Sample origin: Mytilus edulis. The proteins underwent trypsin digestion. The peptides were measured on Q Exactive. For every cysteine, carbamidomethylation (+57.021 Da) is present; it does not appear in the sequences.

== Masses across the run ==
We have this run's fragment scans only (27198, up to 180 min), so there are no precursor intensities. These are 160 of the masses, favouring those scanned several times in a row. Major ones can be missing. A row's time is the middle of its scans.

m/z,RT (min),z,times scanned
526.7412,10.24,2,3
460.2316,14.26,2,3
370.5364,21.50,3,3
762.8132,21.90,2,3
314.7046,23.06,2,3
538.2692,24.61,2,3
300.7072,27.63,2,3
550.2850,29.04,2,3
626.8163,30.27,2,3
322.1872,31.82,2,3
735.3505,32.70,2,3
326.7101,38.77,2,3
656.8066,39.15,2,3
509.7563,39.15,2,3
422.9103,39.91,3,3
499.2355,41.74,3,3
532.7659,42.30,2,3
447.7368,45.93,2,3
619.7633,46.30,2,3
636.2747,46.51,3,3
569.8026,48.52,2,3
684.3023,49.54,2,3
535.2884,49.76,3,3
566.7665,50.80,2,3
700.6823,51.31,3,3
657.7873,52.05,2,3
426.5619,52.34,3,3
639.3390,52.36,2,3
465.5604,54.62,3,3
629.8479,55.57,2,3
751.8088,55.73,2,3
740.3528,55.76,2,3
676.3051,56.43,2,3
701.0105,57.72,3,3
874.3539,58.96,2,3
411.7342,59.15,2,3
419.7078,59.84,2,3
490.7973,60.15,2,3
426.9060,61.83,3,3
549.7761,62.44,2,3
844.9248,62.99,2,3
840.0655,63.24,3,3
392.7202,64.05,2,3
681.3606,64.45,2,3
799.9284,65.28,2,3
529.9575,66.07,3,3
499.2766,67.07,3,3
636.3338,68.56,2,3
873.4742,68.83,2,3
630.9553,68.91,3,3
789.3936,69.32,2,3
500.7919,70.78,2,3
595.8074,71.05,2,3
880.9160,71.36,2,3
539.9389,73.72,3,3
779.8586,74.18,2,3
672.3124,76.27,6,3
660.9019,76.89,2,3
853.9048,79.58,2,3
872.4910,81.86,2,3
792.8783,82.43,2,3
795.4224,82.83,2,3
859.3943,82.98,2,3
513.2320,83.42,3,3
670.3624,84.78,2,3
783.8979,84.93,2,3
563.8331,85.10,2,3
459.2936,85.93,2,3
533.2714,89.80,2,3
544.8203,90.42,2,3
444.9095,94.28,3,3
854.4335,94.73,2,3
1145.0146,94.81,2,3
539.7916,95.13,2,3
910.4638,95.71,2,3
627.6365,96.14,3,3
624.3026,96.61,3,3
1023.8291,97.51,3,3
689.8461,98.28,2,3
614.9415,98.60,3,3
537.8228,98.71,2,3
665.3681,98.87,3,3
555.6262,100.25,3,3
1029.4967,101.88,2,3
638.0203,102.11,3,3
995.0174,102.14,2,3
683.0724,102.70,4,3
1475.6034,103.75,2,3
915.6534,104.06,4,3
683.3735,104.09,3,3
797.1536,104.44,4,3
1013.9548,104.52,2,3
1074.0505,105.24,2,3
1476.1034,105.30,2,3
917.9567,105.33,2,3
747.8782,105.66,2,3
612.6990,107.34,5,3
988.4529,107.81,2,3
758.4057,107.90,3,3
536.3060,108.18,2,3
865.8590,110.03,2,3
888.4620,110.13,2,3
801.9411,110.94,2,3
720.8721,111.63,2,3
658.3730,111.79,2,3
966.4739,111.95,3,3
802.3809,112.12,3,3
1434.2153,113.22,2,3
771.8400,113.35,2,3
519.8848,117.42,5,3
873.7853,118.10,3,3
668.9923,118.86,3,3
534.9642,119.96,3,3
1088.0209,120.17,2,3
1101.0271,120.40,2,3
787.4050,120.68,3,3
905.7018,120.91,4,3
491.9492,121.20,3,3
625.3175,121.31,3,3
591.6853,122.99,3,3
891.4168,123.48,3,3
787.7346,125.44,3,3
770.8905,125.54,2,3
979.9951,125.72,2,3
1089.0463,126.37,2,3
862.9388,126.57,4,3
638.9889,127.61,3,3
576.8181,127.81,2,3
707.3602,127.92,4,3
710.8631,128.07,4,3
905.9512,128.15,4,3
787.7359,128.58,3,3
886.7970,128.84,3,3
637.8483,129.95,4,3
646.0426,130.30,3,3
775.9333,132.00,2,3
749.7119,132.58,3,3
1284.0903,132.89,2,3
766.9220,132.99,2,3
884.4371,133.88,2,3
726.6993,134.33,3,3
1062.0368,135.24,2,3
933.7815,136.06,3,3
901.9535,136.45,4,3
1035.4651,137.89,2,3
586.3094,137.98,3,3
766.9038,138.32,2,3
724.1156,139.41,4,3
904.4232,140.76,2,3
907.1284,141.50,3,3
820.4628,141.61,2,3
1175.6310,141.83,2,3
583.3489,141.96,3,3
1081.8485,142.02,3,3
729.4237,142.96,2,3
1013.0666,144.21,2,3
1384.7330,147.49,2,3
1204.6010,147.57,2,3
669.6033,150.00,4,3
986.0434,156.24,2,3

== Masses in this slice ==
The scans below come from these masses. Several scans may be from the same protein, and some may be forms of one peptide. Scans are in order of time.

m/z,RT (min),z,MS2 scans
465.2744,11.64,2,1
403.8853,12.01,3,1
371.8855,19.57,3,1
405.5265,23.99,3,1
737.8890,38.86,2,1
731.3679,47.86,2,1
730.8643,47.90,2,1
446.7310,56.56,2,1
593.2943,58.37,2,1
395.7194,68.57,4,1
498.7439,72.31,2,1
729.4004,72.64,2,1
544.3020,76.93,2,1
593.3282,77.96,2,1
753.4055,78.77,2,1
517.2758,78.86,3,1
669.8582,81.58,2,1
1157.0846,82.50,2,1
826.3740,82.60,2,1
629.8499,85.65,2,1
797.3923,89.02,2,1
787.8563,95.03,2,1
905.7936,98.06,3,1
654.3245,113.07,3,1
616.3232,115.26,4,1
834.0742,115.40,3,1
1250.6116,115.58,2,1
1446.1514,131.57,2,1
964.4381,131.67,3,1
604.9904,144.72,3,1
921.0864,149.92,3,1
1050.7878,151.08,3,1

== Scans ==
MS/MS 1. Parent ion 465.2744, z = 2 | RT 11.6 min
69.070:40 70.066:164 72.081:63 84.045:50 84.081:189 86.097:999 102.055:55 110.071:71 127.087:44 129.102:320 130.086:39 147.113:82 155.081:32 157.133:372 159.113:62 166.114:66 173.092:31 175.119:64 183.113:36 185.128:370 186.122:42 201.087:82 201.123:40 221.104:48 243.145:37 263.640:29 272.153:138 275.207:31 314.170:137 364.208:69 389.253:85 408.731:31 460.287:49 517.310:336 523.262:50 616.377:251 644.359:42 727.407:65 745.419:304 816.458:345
Potential peptides:
* IAEVGAGGKK	0.99
Fragment annotation: 86.097 imm. L/I, 157.133 a2, 185.128 b2, 816.458 y9, 517.310 y6, 129.102 y1-H2O, 745.419 y8, 616.377 y7, 84.081 imm. K-NH3, 314.170 b3, 389.253 y4, 147.113 y1, 201.087 AE internal, 364.208 y8-H2O++, 727.407 y8-H2O, 72.081 imm. V, 102.055 imm. E, 84.045 imm. E-H2O, 460.287 y5, 186.122 GK internal, 130.086 y1-NH3, 243.145 GGK internal, 173.092 AE-CO internal, 275.207 y2, 408.731 y9++

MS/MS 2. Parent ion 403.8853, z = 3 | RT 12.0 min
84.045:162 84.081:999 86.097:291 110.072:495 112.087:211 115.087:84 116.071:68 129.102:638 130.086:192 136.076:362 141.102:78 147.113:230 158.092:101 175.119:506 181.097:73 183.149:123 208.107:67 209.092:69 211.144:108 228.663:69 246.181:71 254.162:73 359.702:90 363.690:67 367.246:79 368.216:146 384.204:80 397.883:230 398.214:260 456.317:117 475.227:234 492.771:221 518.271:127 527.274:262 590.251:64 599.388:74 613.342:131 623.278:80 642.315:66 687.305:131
Potential peptides:
* RPLRPDANDR	0.99
Fragment annotation: 175.119 y1, 86.097 imm. L/I, 527.274 y9++, 398.214 p-NH3+++, 475.227 y4, 397.883 p-H2O+++, 112.087 imm. R-NH3, 368.216 b6++, 687.305 y6, 518.271 b9++, 158.092 y1-NH3, 359.702 b6-NH3++, 367.246 b3, 254.162 b2, 590.251 y5

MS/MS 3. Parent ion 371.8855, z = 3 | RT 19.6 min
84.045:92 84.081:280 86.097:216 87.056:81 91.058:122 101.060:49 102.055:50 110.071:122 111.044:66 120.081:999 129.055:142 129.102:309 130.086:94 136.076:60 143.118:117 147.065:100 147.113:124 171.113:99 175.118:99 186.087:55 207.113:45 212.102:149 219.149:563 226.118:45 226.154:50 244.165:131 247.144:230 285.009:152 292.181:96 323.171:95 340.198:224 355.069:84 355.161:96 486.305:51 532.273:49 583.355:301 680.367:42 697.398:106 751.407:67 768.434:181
Potential peptides:
* VFVANPNKPK	0.99
Fragment annotation: 120.081 imm. F, 219.149 a2, 129.102 y1-H2O, 583.355 y5, 84.081 imm. K-NH3, 247.144 b2, 340.198 PNK internal, 768.434 y7, 212.102 NP internal, 244.165 y2, 147.113 y1, 143.118 VA-CO internal, 697.398 y6, 171.113 VA internal, 292.181 y5++, 130.086 y1-NH3, 87.056 imm. N, 751.407 y7-NH3, 186.087 AN internal, 486.305 y4, 226.154 y2-H2O, 680.367 y6-NH3

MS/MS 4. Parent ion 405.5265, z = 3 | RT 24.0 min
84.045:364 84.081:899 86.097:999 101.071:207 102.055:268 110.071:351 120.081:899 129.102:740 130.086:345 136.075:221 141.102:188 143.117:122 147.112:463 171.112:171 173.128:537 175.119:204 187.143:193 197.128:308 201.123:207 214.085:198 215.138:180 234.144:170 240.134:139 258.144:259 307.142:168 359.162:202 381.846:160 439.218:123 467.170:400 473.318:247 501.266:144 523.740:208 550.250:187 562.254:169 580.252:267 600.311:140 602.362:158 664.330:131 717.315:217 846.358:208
Potential peptides:
* APTVEHICCK	0.99
Fragment annotation: 86.097 imm. L/I, 84.081 imm. K-NH3, 129.102 y1-H2O, 147.112 y1, 467.170 y3, 84.045 imm. E-H2O, 110.071 imm. H, 130.086 y1-NH3, 102.055 imm. E, 580.252 y4, 717.315 y5, 523.740 y8++, 846.358 y6, 359.162 y5++, 141.102 a2, 307.142 y2, 381.846 y9+++

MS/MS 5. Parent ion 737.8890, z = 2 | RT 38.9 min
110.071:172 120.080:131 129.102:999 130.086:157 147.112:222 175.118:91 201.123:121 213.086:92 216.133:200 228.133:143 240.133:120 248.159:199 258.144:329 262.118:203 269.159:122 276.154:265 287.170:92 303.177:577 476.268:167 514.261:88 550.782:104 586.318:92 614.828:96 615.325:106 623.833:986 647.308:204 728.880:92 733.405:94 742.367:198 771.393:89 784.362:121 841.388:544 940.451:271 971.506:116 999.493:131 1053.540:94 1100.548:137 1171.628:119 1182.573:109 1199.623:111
Potential peptides:
* LDLREDKETVEK	0.99
Fragment annotation: 129.102 y1-H2O, 623.833 y10++, 258.144 y2-H2O, 276.154 y2, 147.112 y1, 742.367 b6, 476.268 y4, 130.086 y1-NH3, 1100.548 b9, 201.123 a2, 1171.628 a10, 1199.623 b10, 615.325 y10-NH3++, 550.782 b9++, 614.828 y10-H2O++, 733.405 y6, 728.880 p-H2O++, 514.261 DLRE internal

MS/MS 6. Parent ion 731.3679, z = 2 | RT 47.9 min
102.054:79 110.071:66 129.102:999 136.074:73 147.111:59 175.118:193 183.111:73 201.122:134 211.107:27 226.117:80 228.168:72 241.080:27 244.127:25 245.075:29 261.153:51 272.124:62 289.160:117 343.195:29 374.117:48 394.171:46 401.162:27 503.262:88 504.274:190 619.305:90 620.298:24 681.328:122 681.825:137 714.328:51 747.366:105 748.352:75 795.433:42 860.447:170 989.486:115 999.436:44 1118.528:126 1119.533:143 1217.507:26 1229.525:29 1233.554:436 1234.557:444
Potential peptides:
* VKDEELQDSIER at M+1	0.99
Fragment annotation: 1234.557 y10 M+1, 1233.554 y10, 175.118 y1, 504.274 y4, 860.447 y7, 1119.533 y9 M+1, 681.825 y11++ M+1, 1118.528 y9, 681.328 y11++, 989.486 y8, 747.366 y6, 619.305 y5, 102.054 imm. E, 228.168 b2, 374.117 DEE internal, 343.195 b3

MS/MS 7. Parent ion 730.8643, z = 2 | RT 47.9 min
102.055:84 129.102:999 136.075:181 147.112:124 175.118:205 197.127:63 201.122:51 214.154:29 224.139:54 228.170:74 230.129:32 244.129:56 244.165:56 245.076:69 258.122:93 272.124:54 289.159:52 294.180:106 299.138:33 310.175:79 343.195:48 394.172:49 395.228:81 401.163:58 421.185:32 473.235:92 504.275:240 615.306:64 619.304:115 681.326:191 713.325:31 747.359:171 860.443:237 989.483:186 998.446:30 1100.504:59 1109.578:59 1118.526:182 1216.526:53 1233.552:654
Potential peptides:
* VKDEELQDSIER	0.99
Fragment annotation: 1233.552 y10, 504.275 y4, 860.443 y7, 175.118 y1, 681.326 y11++, 989.483 y8, 1118.526 y9, 747.359 y6, 619.304 y5, 102.055 imm. E, 228.170 b2, 245.076 DE internal, 244.129 KD internal, 1216.526 y10-NH3, 201.122 SI internal, 343.195 b3

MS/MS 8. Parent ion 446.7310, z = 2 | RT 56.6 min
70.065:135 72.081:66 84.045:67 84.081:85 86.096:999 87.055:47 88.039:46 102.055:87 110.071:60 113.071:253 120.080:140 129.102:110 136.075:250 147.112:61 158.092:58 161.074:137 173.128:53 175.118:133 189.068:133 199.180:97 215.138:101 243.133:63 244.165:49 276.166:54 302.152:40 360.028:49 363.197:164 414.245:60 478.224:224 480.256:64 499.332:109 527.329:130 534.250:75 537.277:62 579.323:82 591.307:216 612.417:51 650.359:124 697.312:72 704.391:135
Potential peptides:
* GMLIDTSR	0.99
Fragment annotation: 86.096 imm. L/I, 478.224 y4, 591.307 y5, 363.197 y3, 161.074 a2, 704.391 y6, 175.118 y1, 189.068 b2, 158.092 y1-NH3, 88.039 imm. D, 302.152 b3

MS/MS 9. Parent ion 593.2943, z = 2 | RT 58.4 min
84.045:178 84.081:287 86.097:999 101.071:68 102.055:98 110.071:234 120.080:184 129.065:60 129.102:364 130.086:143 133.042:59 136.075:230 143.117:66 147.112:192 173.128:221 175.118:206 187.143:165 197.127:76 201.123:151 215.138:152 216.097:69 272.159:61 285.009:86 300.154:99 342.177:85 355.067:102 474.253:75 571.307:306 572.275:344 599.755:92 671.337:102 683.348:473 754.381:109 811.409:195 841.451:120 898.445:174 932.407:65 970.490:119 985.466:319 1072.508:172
Potential peptides:
* LSSSGAPYTFR	0.90
Fragment annotation: 86.097 imm. L/I, 683.348 y5, 985.466 y9, 136.075 imm. Y, 173.128 a2, 175.118 y1, 811.409 y7, 120.080 imm. F, 898.445 y8, 1072.508 y10, 201.123 b2, 754.381 y6, 342.177 y5++, 216.097 SGA internal, 101.071 GA-CO internal, 129.065 GA internal

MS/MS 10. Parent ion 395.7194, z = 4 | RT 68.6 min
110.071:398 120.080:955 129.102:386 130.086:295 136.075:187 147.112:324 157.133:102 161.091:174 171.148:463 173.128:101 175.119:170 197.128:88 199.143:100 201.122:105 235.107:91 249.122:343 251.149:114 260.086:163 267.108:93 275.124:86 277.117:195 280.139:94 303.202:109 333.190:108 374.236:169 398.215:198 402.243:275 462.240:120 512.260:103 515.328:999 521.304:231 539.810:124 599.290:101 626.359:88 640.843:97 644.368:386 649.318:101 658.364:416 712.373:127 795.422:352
Potential peptides:
* VVTSDGLIHHFAGVK	0.99
Fragment annotation: 120.080 imm. F, 171.148 a2, 658.364 y6, 110.071 imm. H, 129.102 y1-H2O, 795.422 y7, 147.112 y1, 130.086 y1-NH3, 521.304 y5, 398.215 y7++, 374.236 y4, 260.086 SDG internal, 539.810 y10++, 251.149 IH internal, 303.202 y3, 201.122 VT internal, 173.128 VT-CO internal, 199.143 b2, 640.843 y12++, 275.124 HH internal

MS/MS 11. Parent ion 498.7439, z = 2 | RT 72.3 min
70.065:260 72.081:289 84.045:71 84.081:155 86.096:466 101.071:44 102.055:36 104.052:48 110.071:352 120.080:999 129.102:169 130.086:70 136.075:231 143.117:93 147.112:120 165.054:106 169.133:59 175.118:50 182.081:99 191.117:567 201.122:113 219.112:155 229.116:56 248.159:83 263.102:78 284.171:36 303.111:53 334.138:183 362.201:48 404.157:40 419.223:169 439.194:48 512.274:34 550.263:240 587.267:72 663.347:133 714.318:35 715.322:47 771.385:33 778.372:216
Potential peptides:
* AFDIMGNTK	0.99
Fragment annotation: 120.080 imm. F, 191.117 a2, 86.096 imm. L/I, 550.263 y5, 778.372 y7, 334.138 b3, 419.223 y4, 129.102 y1-H2O, 219.112 b2, 84.081 imm. K-NH3, 663.347 y6, 147.112 y1, 201.122 DI-CO internal, 248.159 y2, 263.102 FD internal, 130.086 y1-NH3, 229.116 DI internal, 303.111 MGN internal, 362.201 y3, 104.052 imm. M, 404.157 MGNT internal

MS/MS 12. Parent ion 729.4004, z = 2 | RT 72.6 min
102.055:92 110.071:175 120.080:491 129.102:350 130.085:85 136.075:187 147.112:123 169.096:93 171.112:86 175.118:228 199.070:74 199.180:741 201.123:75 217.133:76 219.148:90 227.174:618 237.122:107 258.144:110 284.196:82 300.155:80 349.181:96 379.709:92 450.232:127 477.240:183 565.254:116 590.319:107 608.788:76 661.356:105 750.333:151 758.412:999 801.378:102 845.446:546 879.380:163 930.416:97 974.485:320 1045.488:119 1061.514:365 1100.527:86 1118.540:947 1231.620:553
Potential peptides:
* LLLGSESPAIQSSR	0.99
Fragment annotation: 758.412 y7, 1118.540 y11, 199.180 a2, 227.174 b2, 1231.620 y12, 845.446 y8, 1061.514 y10, 974.485 y9, 175.118 y1, 477.240 y4, 258.144 LGS internal, 590.319 y5, 661.356 y6, 349.181 y3, 169.096 PA internal, 379.709 y7++, 102.055 imm. E, 1100.527 y11-H2O, 171.112 LG internal, 284.196 LLG internal

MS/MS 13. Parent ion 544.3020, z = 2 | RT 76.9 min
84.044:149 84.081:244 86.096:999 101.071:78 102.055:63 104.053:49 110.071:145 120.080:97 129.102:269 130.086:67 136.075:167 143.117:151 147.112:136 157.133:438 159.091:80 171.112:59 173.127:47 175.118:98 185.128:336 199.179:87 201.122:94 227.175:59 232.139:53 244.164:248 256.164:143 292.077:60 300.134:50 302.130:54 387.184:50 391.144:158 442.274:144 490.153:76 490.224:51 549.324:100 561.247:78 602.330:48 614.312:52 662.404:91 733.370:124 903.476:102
Potential peptides:
* ALAVMCVVPK	0.99
Fragment annotation: 86.096 imm. L/I, 157.133 a2, 185.128 b2, 129.102 y1-H2O, 244.164 y2, 84.081 imm. K-NH3, 391.144 VMC internal, 143.117 AV-CO internal, 256.164 b3, 147.112 y1, 733.370 y6, 903.476 y8, 130.086 y1-NH3, 292.077 MC internal, 171.112 AV internal, 104.053 imm. M, 602.330 y5

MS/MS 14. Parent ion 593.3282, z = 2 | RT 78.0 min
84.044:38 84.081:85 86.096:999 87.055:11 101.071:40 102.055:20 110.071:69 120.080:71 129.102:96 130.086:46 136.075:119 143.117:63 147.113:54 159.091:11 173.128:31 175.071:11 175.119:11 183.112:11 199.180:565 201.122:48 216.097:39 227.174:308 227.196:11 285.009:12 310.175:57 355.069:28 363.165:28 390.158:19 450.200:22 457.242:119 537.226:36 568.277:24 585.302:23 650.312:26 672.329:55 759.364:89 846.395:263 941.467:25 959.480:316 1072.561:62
Potential peptides:
* ILLSSSQFYK	0.99
Fragment annotation: 86.096 imm. L/I, 199.180 a2, 959.480 y8, 227.174 b2, 846.395 y7, 457.242 y3, 136.075 imm. Y, 129.102 y1-H2O, 759.364 y6, 84.081 imm. K-NH3, 120.080 imm. F, 1072.561 y9, 310.175 y2, 672.329 y5, 147.113 y1, 201.122 LS internal, 130.086 y1-NH3, 101.071 imm. Q, 216.097 SQ internal, 84.044 imm. Q-NH3, 173.128 LS-CO internal, 363.165 SQF internal, 941.467 y8-H2O, 568.277 y4-NH3, 585.302 y4, 390.158 SSSQ internal, 175.071 SS internal, 183.112 LS-H2O internal

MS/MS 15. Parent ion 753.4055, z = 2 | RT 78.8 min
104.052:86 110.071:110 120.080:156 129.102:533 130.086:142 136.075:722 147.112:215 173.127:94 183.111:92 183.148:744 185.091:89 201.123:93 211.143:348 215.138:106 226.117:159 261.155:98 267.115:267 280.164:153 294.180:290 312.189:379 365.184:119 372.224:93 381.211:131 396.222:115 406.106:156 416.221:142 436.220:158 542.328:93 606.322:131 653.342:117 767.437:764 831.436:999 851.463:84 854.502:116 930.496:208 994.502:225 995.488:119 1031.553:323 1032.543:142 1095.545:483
Potential peptides:
* LSPITYPQGLAM(+15.99)AK	0.99
Fragment annotation: 831.436 y8, 767.437 y8-CH4SO, 183.148 PI-CO internal, 136.075 imm. Y, 129.102 y1-H2O, 1095.545 y10, 312.189 PIT internal, 211.143 PI internal, 1031.553 y10-CH4SO, 294.180 PIT-H2O internal, 994.502 y9, 147.112 y1, 930.496 y9-CH4SO, 226.117 PQ internal, 436.220 y4, 280.164 b3-H2O, 416.221 y8++, 130.086 y1-NH3, 606.322 y6, 365.184 y3, 653.342 y12++, 396.222 PQGL internal, 215.138 IT internal, 173.127 a2, 542.328 y6-CH4SO, 372.224 y4-CH4SO, 201.123 b2, 183.111 b2-H2O, 185.091 SP internal, 104.052 imm. M

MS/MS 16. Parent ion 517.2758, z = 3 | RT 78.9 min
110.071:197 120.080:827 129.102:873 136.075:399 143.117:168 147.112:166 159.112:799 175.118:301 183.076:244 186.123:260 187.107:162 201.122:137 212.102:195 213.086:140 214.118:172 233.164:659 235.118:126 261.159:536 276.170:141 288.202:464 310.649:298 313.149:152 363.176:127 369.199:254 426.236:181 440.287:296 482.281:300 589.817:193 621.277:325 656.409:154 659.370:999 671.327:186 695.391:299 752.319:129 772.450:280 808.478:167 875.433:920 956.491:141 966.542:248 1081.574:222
Potential peptides:
* EAGLPDGTLNVIHGR at M+1	0.90
Fragment annotation: 175.118 y1, 482.281 y4, 695.391 y6, 369.199 y3, 966.542 y9, 183.076 b2-H2O, 1081.574 y10, 110.071 imm. H, 589.817 y11++, 808.478 y7

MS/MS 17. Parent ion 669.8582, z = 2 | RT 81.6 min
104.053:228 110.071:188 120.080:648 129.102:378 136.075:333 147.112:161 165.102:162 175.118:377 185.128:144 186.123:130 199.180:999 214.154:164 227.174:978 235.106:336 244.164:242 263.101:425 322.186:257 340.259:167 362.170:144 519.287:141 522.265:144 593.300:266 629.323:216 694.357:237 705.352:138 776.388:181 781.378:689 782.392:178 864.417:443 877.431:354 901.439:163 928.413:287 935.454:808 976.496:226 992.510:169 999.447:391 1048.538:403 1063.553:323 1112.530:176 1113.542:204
Potential peptides:
* LLLAM(+15.99)STAAEFR	0.99
Fragment annotation: 199.180 a2, 227.174 b2, 935.454 y9-CH4SO, 781.378 y7, 120.080 imm. F, 864.417 y8-CH4SO, 1048.538 y10-CH4SO, 999.447 y9, 175.118 y1, 928.413 y8, 593.300 y5, 322.186 y2, 694.357 y6, 104.053 imm. M, 1113.542 y10 M+1, 1112.530 y10, 340.259 b3, 185.128 LA internal, 522.265 y4

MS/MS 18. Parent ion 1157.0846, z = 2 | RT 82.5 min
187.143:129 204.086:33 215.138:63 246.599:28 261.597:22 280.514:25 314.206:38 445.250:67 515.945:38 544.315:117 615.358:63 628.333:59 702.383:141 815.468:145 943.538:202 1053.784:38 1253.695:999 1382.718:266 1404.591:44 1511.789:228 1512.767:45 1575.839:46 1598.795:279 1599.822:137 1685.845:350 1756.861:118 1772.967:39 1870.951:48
Potential peptides: unassigned

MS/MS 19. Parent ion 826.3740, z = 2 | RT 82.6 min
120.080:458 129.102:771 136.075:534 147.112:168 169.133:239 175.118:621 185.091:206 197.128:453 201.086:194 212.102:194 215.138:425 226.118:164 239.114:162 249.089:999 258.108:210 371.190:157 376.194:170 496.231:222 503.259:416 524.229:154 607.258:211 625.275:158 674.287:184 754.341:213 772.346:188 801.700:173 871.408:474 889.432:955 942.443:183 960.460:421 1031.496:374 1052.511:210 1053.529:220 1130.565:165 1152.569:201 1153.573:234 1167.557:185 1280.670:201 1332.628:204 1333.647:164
Potential peptides:
* M(+15.99)TASDVAAPSAMHTFV	0.90
Fragment annotation: 249.089 b2, 889.432 y8, 871.408 y8-H2O, 120.080 imm. F, 960.460 y9, 503.259 y4, 1031.496 y10, 185.091 b2-CH4SO, 1332.628 y13, 674.287 b7-H2O, 942.443 y9-H2O, 1130.565 y11, 625.275 PSAMHT internal, 524.229 PSAMH internal

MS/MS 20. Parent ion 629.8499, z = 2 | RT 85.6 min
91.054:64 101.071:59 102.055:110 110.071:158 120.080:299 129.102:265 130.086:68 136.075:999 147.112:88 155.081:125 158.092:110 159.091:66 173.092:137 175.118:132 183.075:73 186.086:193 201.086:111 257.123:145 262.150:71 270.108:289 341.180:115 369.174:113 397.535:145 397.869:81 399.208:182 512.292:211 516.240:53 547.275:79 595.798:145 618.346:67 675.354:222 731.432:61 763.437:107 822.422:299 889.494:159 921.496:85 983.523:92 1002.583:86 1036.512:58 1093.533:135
Potential peptides:
* NAALSALTEQLK	0.99
Fragment annotation: 129.102 y1-H2O, 186.086 b2, 889.494 y8, 257.123 b3, 158.092 a2, 102.055 imm. E, 147.112 y1, 1002.583 y9, 130.086 y1-NH3, 618.346 y5, 731.432 y6, 101.071 imm. Q

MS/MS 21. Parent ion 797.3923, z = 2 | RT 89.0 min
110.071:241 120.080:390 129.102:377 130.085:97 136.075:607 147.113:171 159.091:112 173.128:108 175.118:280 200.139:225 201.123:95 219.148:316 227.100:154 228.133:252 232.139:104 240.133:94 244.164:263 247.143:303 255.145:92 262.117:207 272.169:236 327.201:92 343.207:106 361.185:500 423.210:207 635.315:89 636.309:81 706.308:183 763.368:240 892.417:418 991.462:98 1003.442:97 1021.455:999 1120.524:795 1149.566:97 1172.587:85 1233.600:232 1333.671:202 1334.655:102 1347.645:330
Potential peptides:
* VFNLVEEQYEAPR	0.90
Fragment annotation: 1021.455 y8, 1120.524 y9, 136.075 imm. Y, 361.185 b3, 892.417 y7, 120.080 imm. F, 1347.645 y11, 219.148 a2, 247.143 b2, 175.118 y1, 228.133 NL internal, 763.368 y6, 272.169 y2, 1233.600 y10, 200.139 NL-CO internal, 262.117 FN internal, 343.207 y3, 1003.442 y8-H2O, 255.145 y2-NH3, 327.201 NLV internal, 635.315 y5

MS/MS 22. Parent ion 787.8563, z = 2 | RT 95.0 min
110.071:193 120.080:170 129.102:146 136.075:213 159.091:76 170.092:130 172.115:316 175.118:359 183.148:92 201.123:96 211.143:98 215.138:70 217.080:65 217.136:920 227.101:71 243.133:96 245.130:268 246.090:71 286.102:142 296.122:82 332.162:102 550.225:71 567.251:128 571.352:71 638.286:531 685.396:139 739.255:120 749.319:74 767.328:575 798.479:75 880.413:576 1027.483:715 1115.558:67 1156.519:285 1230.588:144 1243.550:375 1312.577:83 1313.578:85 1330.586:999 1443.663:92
Potential peptides:
* MLSSEFLEANYDR	0.90
Fragment annotation: 1330.586 y11, 217.136 a2, 1027.483 y8, 880.413 y7, 767.328 y6, 638.286 y5, 1243.550 y10, 175.118 y1, 1156.519 y9, 245.130 b2, 136.075 imm. Y, 120.080 imm. F, 567.251 y4, 332.162 b3, 201.123 LS internal, 243.133 LE internal, 1443.663 y12, 1313.578 y11-H2O M+1, 1312.577 y11-H2O, 749.319 y6-H2O, 550.225 y4-NH3, 215.138 LE-CO internal, 217.080 SE internal

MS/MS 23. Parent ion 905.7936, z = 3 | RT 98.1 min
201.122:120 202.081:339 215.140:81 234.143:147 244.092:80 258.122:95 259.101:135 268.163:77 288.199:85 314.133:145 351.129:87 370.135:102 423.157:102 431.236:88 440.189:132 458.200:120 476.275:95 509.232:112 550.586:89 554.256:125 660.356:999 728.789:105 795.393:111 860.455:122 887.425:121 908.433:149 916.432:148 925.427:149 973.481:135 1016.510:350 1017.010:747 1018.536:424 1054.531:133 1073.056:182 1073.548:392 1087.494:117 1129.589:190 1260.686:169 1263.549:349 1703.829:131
Potential peptides:
* SNGQALISLQNDVDNKLSGTPSELSK	0.90
Fragment annotation: 660.356 y6, 1017.010 y19++ M+1, 1018.536 y10, 1073.548 y20++ M+1, 1016.510 y19++, 202.081 b2, 1129.589 y21++, 1073.056 y20++, 1260.686 y12, 916.432 y17++, 234.143 y2, 314.133 PSE internal, 259.101 b3, 440.189 b5-H2O, 1703.829 y16, 554.256 b6-NH3, 887.425 y9-H2O, 201.122 IS internal, 458.200 b5, 795.393 y15++, 370.135 b4-NH3, 476.275 y4

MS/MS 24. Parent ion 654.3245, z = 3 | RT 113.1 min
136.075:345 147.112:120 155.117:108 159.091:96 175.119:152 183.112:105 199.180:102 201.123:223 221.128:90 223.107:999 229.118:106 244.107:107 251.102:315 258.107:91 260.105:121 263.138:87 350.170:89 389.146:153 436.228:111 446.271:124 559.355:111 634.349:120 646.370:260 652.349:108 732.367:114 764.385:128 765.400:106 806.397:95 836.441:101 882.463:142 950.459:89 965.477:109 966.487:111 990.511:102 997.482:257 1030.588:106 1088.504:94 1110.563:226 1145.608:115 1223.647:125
Potential peptides:
* SYVMQELLDTEKDYVK	0.90
Fragment annotation: 223.107 a2, 136.075 imm. Y, 251.102 b2, 997.482 y8, 1110.563 y9, 201.123 LD-CO internal, 389.146 MQE internal, 764.385 y6-NH3, 1223.647 y10, 260.105 MQ internal, 147.112 y1, 634.349 y5-H2O, 732.367 y12-NH3++, 229.118 LD internal, 806.397 y13++, 258.107 QE internal, 350.170 b3, 263.138 YV internal

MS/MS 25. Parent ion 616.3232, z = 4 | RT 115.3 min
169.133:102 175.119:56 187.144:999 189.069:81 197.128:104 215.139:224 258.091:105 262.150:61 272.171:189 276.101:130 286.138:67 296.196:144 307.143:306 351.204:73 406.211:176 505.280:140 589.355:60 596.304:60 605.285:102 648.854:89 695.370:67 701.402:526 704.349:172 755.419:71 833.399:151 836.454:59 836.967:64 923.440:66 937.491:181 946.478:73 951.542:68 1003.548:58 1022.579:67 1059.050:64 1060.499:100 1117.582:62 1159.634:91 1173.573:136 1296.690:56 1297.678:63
Potential peptides:
* TIMGSVSDYLVHHAHIPVVVCK	0.99
Fragment annotation: 187.144 a2, 701.402 y6, 307.143 y2, 215.139 b2, 937.491 y16++, 406.211 y3, 296.196 PVV internal, 505.280 y4, 276.101 MGS internal, 258.091 MGS-H2O internal, 197.128 b2-H2O, 1159.634 y10, 648.854 y11++, 189.069 MG internal, 351.204 y6++, 951.542 y8, 1022.579 y9, 1059.050 y19++, 836.454 y14++, 1296.690 y11

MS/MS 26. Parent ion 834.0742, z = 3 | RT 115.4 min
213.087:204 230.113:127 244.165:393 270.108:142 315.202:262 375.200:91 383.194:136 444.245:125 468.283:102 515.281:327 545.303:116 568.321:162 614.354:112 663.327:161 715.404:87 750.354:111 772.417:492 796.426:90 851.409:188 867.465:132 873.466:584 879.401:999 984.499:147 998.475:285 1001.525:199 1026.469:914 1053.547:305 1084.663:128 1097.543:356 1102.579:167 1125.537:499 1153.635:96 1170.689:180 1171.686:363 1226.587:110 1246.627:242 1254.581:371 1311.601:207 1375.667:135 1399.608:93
Potential peptides:
* FRDMLSEFVEGSTQTGTVAEAPK	0.99
Fragment annotation: 879.401 b7, 1026.469 b8, 873.466 y9, 1125.537 b9, 772.417 y8, 244.165 y2, 1254.581 b10, 1097.543 a9, 515.281 y5, 998.475 a8, 315.202 y3, 1246.627 y13, 1311.601 b11, 1001.525 y10, 851.409 a7, 1102.579 y11, 663.327 b5, 984.499 y10-NH3, 1375.667 y14, 230.113 TQ internal, 444.245 y4, 614.354 y6, 750.354 b6, 1226.587 a10, 715.404 y7

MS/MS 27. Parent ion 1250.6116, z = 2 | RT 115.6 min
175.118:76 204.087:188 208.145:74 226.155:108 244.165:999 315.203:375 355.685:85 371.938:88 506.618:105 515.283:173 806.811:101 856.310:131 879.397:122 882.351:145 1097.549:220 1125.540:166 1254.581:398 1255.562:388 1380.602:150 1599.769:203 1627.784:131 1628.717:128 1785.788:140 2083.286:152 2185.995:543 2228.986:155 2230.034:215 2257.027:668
Same neutral mass as scan 26, in a different charge state and at about the same time. The peaks in common include that scan's b7, b9, b10, y2, y3 and y5.
Potential peptides:
* FRDMLSEFVEGSTQTGTVAEAPK	0.90
Fragment annotation: 244.165 y2, 2257.027 b21, 2185.995 b20, 1254.581 b10, 315.203 y3, 515.283 y5, 1125.540 b9, 1380.602 b12-H2O, 1785.788 b16, 879.397 b7, 226.155 y2-H2O

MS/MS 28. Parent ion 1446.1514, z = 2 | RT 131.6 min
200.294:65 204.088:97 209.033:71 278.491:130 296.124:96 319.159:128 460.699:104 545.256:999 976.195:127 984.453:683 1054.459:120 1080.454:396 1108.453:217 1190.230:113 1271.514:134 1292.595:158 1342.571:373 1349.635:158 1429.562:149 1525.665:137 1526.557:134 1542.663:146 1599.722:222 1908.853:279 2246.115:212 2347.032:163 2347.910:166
Potential peptides:
* DYLTDFSEHYASLGPPNPDNLPEDGK	0.90
Fragment annotation: 545.256 y5, 984.453 y9, 1080.454 a9, 1342.571 b11, 1599.722 b14, 1108.453 b9, 2347.032 b21, 1349.635 y13, 1292.595 y12, 1429.562 b12, 1542.663 b13, 1271.514 b10, 319.159 y3

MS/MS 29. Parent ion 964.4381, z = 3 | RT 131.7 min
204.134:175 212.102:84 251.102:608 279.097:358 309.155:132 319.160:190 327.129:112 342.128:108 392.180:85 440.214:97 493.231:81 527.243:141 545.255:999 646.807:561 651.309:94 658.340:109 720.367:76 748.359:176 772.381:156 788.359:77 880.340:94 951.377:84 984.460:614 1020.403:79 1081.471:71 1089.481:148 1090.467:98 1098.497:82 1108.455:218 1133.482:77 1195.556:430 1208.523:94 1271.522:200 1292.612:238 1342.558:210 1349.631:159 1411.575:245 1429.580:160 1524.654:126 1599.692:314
The same neutral mass as scan 28, at another charge and at about the same time. The peaks in common include that scan's b11, b12, b14, y3, y5, y9, y12 and y13.
Potential peptides:
* DYLTDFSEHYASLGPPNPDNLPEDGK	0.99
Fragment annotation: 545.255 y5, 984.460 y9, 251.102 a2, 646.807 y12++, 1195.556 y11, 279.097 b2, 1599.692 b14, 1411.575 b12-H2O, 1292.612 y12, 1108.455 b9, 1342.558 b11, 1271.522 b10, 319.160 y3, 204.134 y2, 1429.580 b12, 1349.631 y13, 772.381 y7, 527.243 y5-H2O, 309.155 PPN internal, 1524.654 b13-H2O, 327.129 NPD internal, 658.340 y6, 342.128 PED internal, 440.214 PDNL internal, 651.309 PNPDNL internal, 392.180 b3, 212.102 PN internal, 1098.497 y10, 493.231 b4, 1081.471 y10-NH3

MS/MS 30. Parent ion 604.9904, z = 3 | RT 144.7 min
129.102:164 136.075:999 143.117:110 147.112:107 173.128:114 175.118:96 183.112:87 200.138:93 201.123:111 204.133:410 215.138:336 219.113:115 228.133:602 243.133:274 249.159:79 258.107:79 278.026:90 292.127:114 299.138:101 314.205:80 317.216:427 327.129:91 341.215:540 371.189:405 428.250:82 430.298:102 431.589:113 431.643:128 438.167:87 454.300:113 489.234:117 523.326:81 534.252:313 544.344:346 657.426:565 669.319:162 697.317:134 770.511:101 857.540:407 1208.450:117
Potential peptides:
* LEQYYMQSLLNIIGK	0.99
Fragment annotation: 136.075 imm. Y, 228.133 LN internal, 657.426 y6, 341.215 LLN internal, 317.216 y3, 204.133 y2, 857.540 y8, 371.189 b3, 544.344 y5, 215.138 a2, 534.252 b4, 243.133 b2, 129.102 y1-H2O, 669.319 a5, 697.317 b5, 173.128 SL-CO internal, 292.127 QY internal, 454.300 LLNI internal, 201.123 SL internal, 147.112 y1, 430.298 y4, 770.511 y7, 299.138 YY-CO internal, 200.138 LN-CO internal, 327.129 YY internal, 183.112 SL-H2O internal, 428.250 SLLN internal, 314.205 SLL internal, 258.107 EQ internal

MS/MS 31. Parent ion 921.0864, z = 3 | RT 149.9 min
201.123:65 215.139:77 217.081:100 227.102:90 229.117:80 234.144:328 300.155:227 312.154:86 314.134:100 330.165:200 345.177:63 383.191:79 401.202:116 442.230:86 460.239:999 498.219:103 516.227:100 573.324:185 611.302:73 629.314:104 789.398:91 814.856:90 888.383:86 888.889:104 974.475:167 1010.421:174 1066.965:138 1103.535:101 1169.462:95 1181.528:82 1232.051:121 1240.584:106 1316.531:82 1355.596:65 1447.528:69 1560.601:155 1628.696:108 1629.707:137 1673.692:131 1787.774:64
Potential peptides:
* DALTDLLDEFGTDDHEGQSELPESK	0.99
Fragment annotation: 460.239 y4, 234.144 y2, 300.155 b3, 330.165 LTD internal, 573.324 y5, 1010.421 y18++, 974.475 y9, 1066.965 y19++, 1629.707 y15 M+1, 401.202 b4, 1628.696 y15, 1240.584 y11, 888.889 y16++ M+1, 629.314 b6, 498.219 b5-H2O, 1103.535 y10, 314.134 PES internal, 217.081 TD internal, 516.227 b5, 789.398 y7, 814.856 y15++, 227.102 PE internal, 312.154 LTD-H2O internal, 888.383 y16++, 442.230 y4-H2O, 229.117 DL internal, 383.191 b4-H2O, 215.139 LT internal, 611.302 b6-H2O, 201.123 DL-CO internal, 1355.596 y12, 1787.774 b16, 345.177 y3-H2O

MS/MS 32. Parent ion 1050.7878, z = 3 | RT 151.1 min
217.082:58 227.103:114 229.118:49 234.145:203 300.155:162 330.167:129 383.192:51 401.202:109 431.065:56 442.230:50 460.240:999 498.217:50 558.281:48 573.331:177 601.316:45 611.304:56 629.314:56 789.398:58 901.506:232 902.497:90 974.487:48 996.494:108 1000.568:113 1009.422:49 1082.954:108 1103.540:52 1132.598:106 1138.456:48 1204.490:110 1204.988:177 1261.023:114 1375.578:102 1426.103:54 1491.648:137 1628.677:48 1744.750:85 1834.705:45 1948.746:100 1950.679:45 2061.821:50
Potential peptides:
* DALTDLLDEFGTDDHGESDEGQSELPESK at M+1	0.90
Fragment annotation: 460.240 y4, 234.145 y2, 1204.988 y22++ M+1, 573.331 y5, 300.155 b3, 1491.648 y14, 330.167 LTD internal, 227.103 PE internal, 1261.023 y23++, 1204.490 y22++, 401.202 b4, 217.082 TD internal, 789.398 y7, 629.314 b6, 611.304 b6-H2O, 1103.540 y10, 383.192 b4-H2O, 498.217 b5-H2O, 442.230 y4-H2O, 229.118 DL internal, 1628.677 y15, 1138.456 y21-NH3++, 974.487 y9, 601.316 a6

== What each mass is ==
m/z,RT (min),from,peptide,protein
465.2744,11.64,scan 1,IAEVGAGGKK,PURA (A0A8S3SWU9)
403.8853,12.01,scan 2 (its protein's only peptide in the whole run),RPLRPDANDR,DOCK1 (A0A8S3Q3G7) (rests on one peptide)
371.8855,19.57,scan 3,VFVANPNKPK,CAB39 (A0A8S3UV17)
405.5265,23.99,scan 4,APTVEHICCK,CAB39 (A0A8S3UV17)
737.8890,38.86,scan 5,LDLREDKETVEK,RAC1 (A0A8S3RD06)
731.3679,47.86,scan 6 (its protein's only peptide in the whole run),VKDEELQDSIER at M+1,MPP5 (A0A8S3PUS0) (rests on one peptide)
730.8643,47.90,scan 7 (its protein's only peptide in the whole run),VKDEELQDSIER,MPP5 (A0A8S3PUS0) (rests on one peptide)
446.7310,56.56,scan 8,GMLIDTSR,Beta-hexosaminidase (A0A8S3UT24)
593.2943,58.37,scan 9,LSSSGAPYTFR,Teneurin-a (A0A8S3VRM1)
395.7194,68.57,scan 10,VVTSDGLIHHFAGVK,Teneurin-a (A0A8S3VRM1)
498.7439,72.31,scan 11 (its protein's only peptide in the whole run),AFDIMGNTK,Receptor protein-tyrosine kinase (A0A8S3SJU0) (rests on one peptide)
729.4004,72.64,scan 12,LLLGSESPAIQSSR,aspartate transaminase (A0A8S3U0D9)
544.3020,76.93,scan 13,ALAVMCVVPK,TRIO (A0A8S3QWA5)
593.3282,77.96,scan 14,ILLSSSQFYK,CAB39 (A0A8S3UV17)
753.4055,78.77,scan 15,LSPITYPQGLAM(+15.99)AK,RAC1 (A0A8S3RD06)
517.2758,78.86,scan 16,EAGLPDGTLNVIHGR at M+1,methylmalonate-semialdehyde dehydrogenase (CoA acylating) (A0A8S3QX71)
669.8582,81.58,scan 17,LLLAM(+15.99)STAAEFR,PURA (A0A8S3SWU9)
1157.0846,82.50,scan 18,unknown,-
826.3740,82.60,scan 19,M(+15.99)TASDVAAPSAMHTFV,NRCAM (A0A8S3RU28)
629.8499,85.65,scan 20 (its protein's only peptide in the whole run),NAALSALTEQLK,DNAH (A0A8S3PNA2) (rests on one peptide)
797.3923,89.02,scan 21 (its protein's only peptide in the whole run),VFNLVEEQYEAPR,BAIAP3 (A0A8S3PVJ2) (rests on one peptide)
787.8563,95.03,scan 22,MLSSEFLEANYDR,CAB39 (A0A8S3UV17)
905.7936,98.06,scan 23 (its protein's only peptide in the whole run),SNGQALISLQNDVDNKLSGTPSELSK,Acyl-CoA dehydrogenase family member 11 (A0A8S3S3K2) (rests on one peptide)
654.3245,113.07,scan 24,SYVMQELLDTEKDYVK,TRIO (A0A8S3QWA5)
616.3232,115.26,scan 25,TIMGSVSDYLVHHAHIPVVVCK,UspA domain-containing protein (A0A8S3TL51)
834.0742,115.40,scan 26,FRDMLSEFVEGSTQTGTVAEAPK,PURA (A0A8S3SWU9)
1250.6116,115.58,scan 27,FRDMLSEFVEGSTQTGTVAEAPK,PURA (A0A8S3SWU9)
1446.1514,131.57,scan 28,DYLTDFSEHYASLGPPNPDNLPEDGK,PURA (A0A8S3SWU9)
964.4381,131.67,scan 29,DYLTDFSEHYASLGPPNPDNLPEDGK,PURA (A0A8S3SWU9)
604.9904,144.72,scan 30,LEQYYMQSLLNIIGK,Beta-hexosaminidase (A0A8S3UT24)
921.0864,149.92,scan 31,DALTDLLDEFGTDDHEGQSELPESK,a variant or close relative of PURA (A0A8S3SWU9)
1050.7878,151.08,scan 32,DALTDLLDEFGTDDHGESDEGQSELPESK at M+1,PURA (A0A8S3SWU9)

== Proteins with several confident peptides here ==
- Scans 1, 17, 26, 27, 28, 29, 31 and 32: 6 peptides of PURA (MEDL_38951, A0A8S3SWU9) or of its close relatives.
- Scans 3, 4, 14 and 22: 4 peptides of CAB39 (MEDL_61251, A0A8S3UV17). These scans cover residues 113-122, 158-167, 196-208 and 279-288 of its 338 residues.
- Scans 5 and 15: 2 peptides of RAC1 (MEDL_20068, A0A8S3RD06). These scans cover residues 117-128 and 134-147 of its 286 residues.
- Scans 8 and 30: 2 peptides of Beta-hexosaminidase (MEDL_60357, A0A8S3UT24). These scans cover residues 175-182 and 355-369 of its 531 residues.
- Scans 9 and 10: 2 peptides of Teneurin-a (MEDL_68533, A0A8S3VRM1). These scans cover residues 1488-1502 and 1945-1955 of its 2783 residues.
- Scans 13 and 24: 2 peptides of TRIO (MEDL_15684, A0A8S3QWA5). These scans cover residues 295-310 and 394-403 of its 561 residues.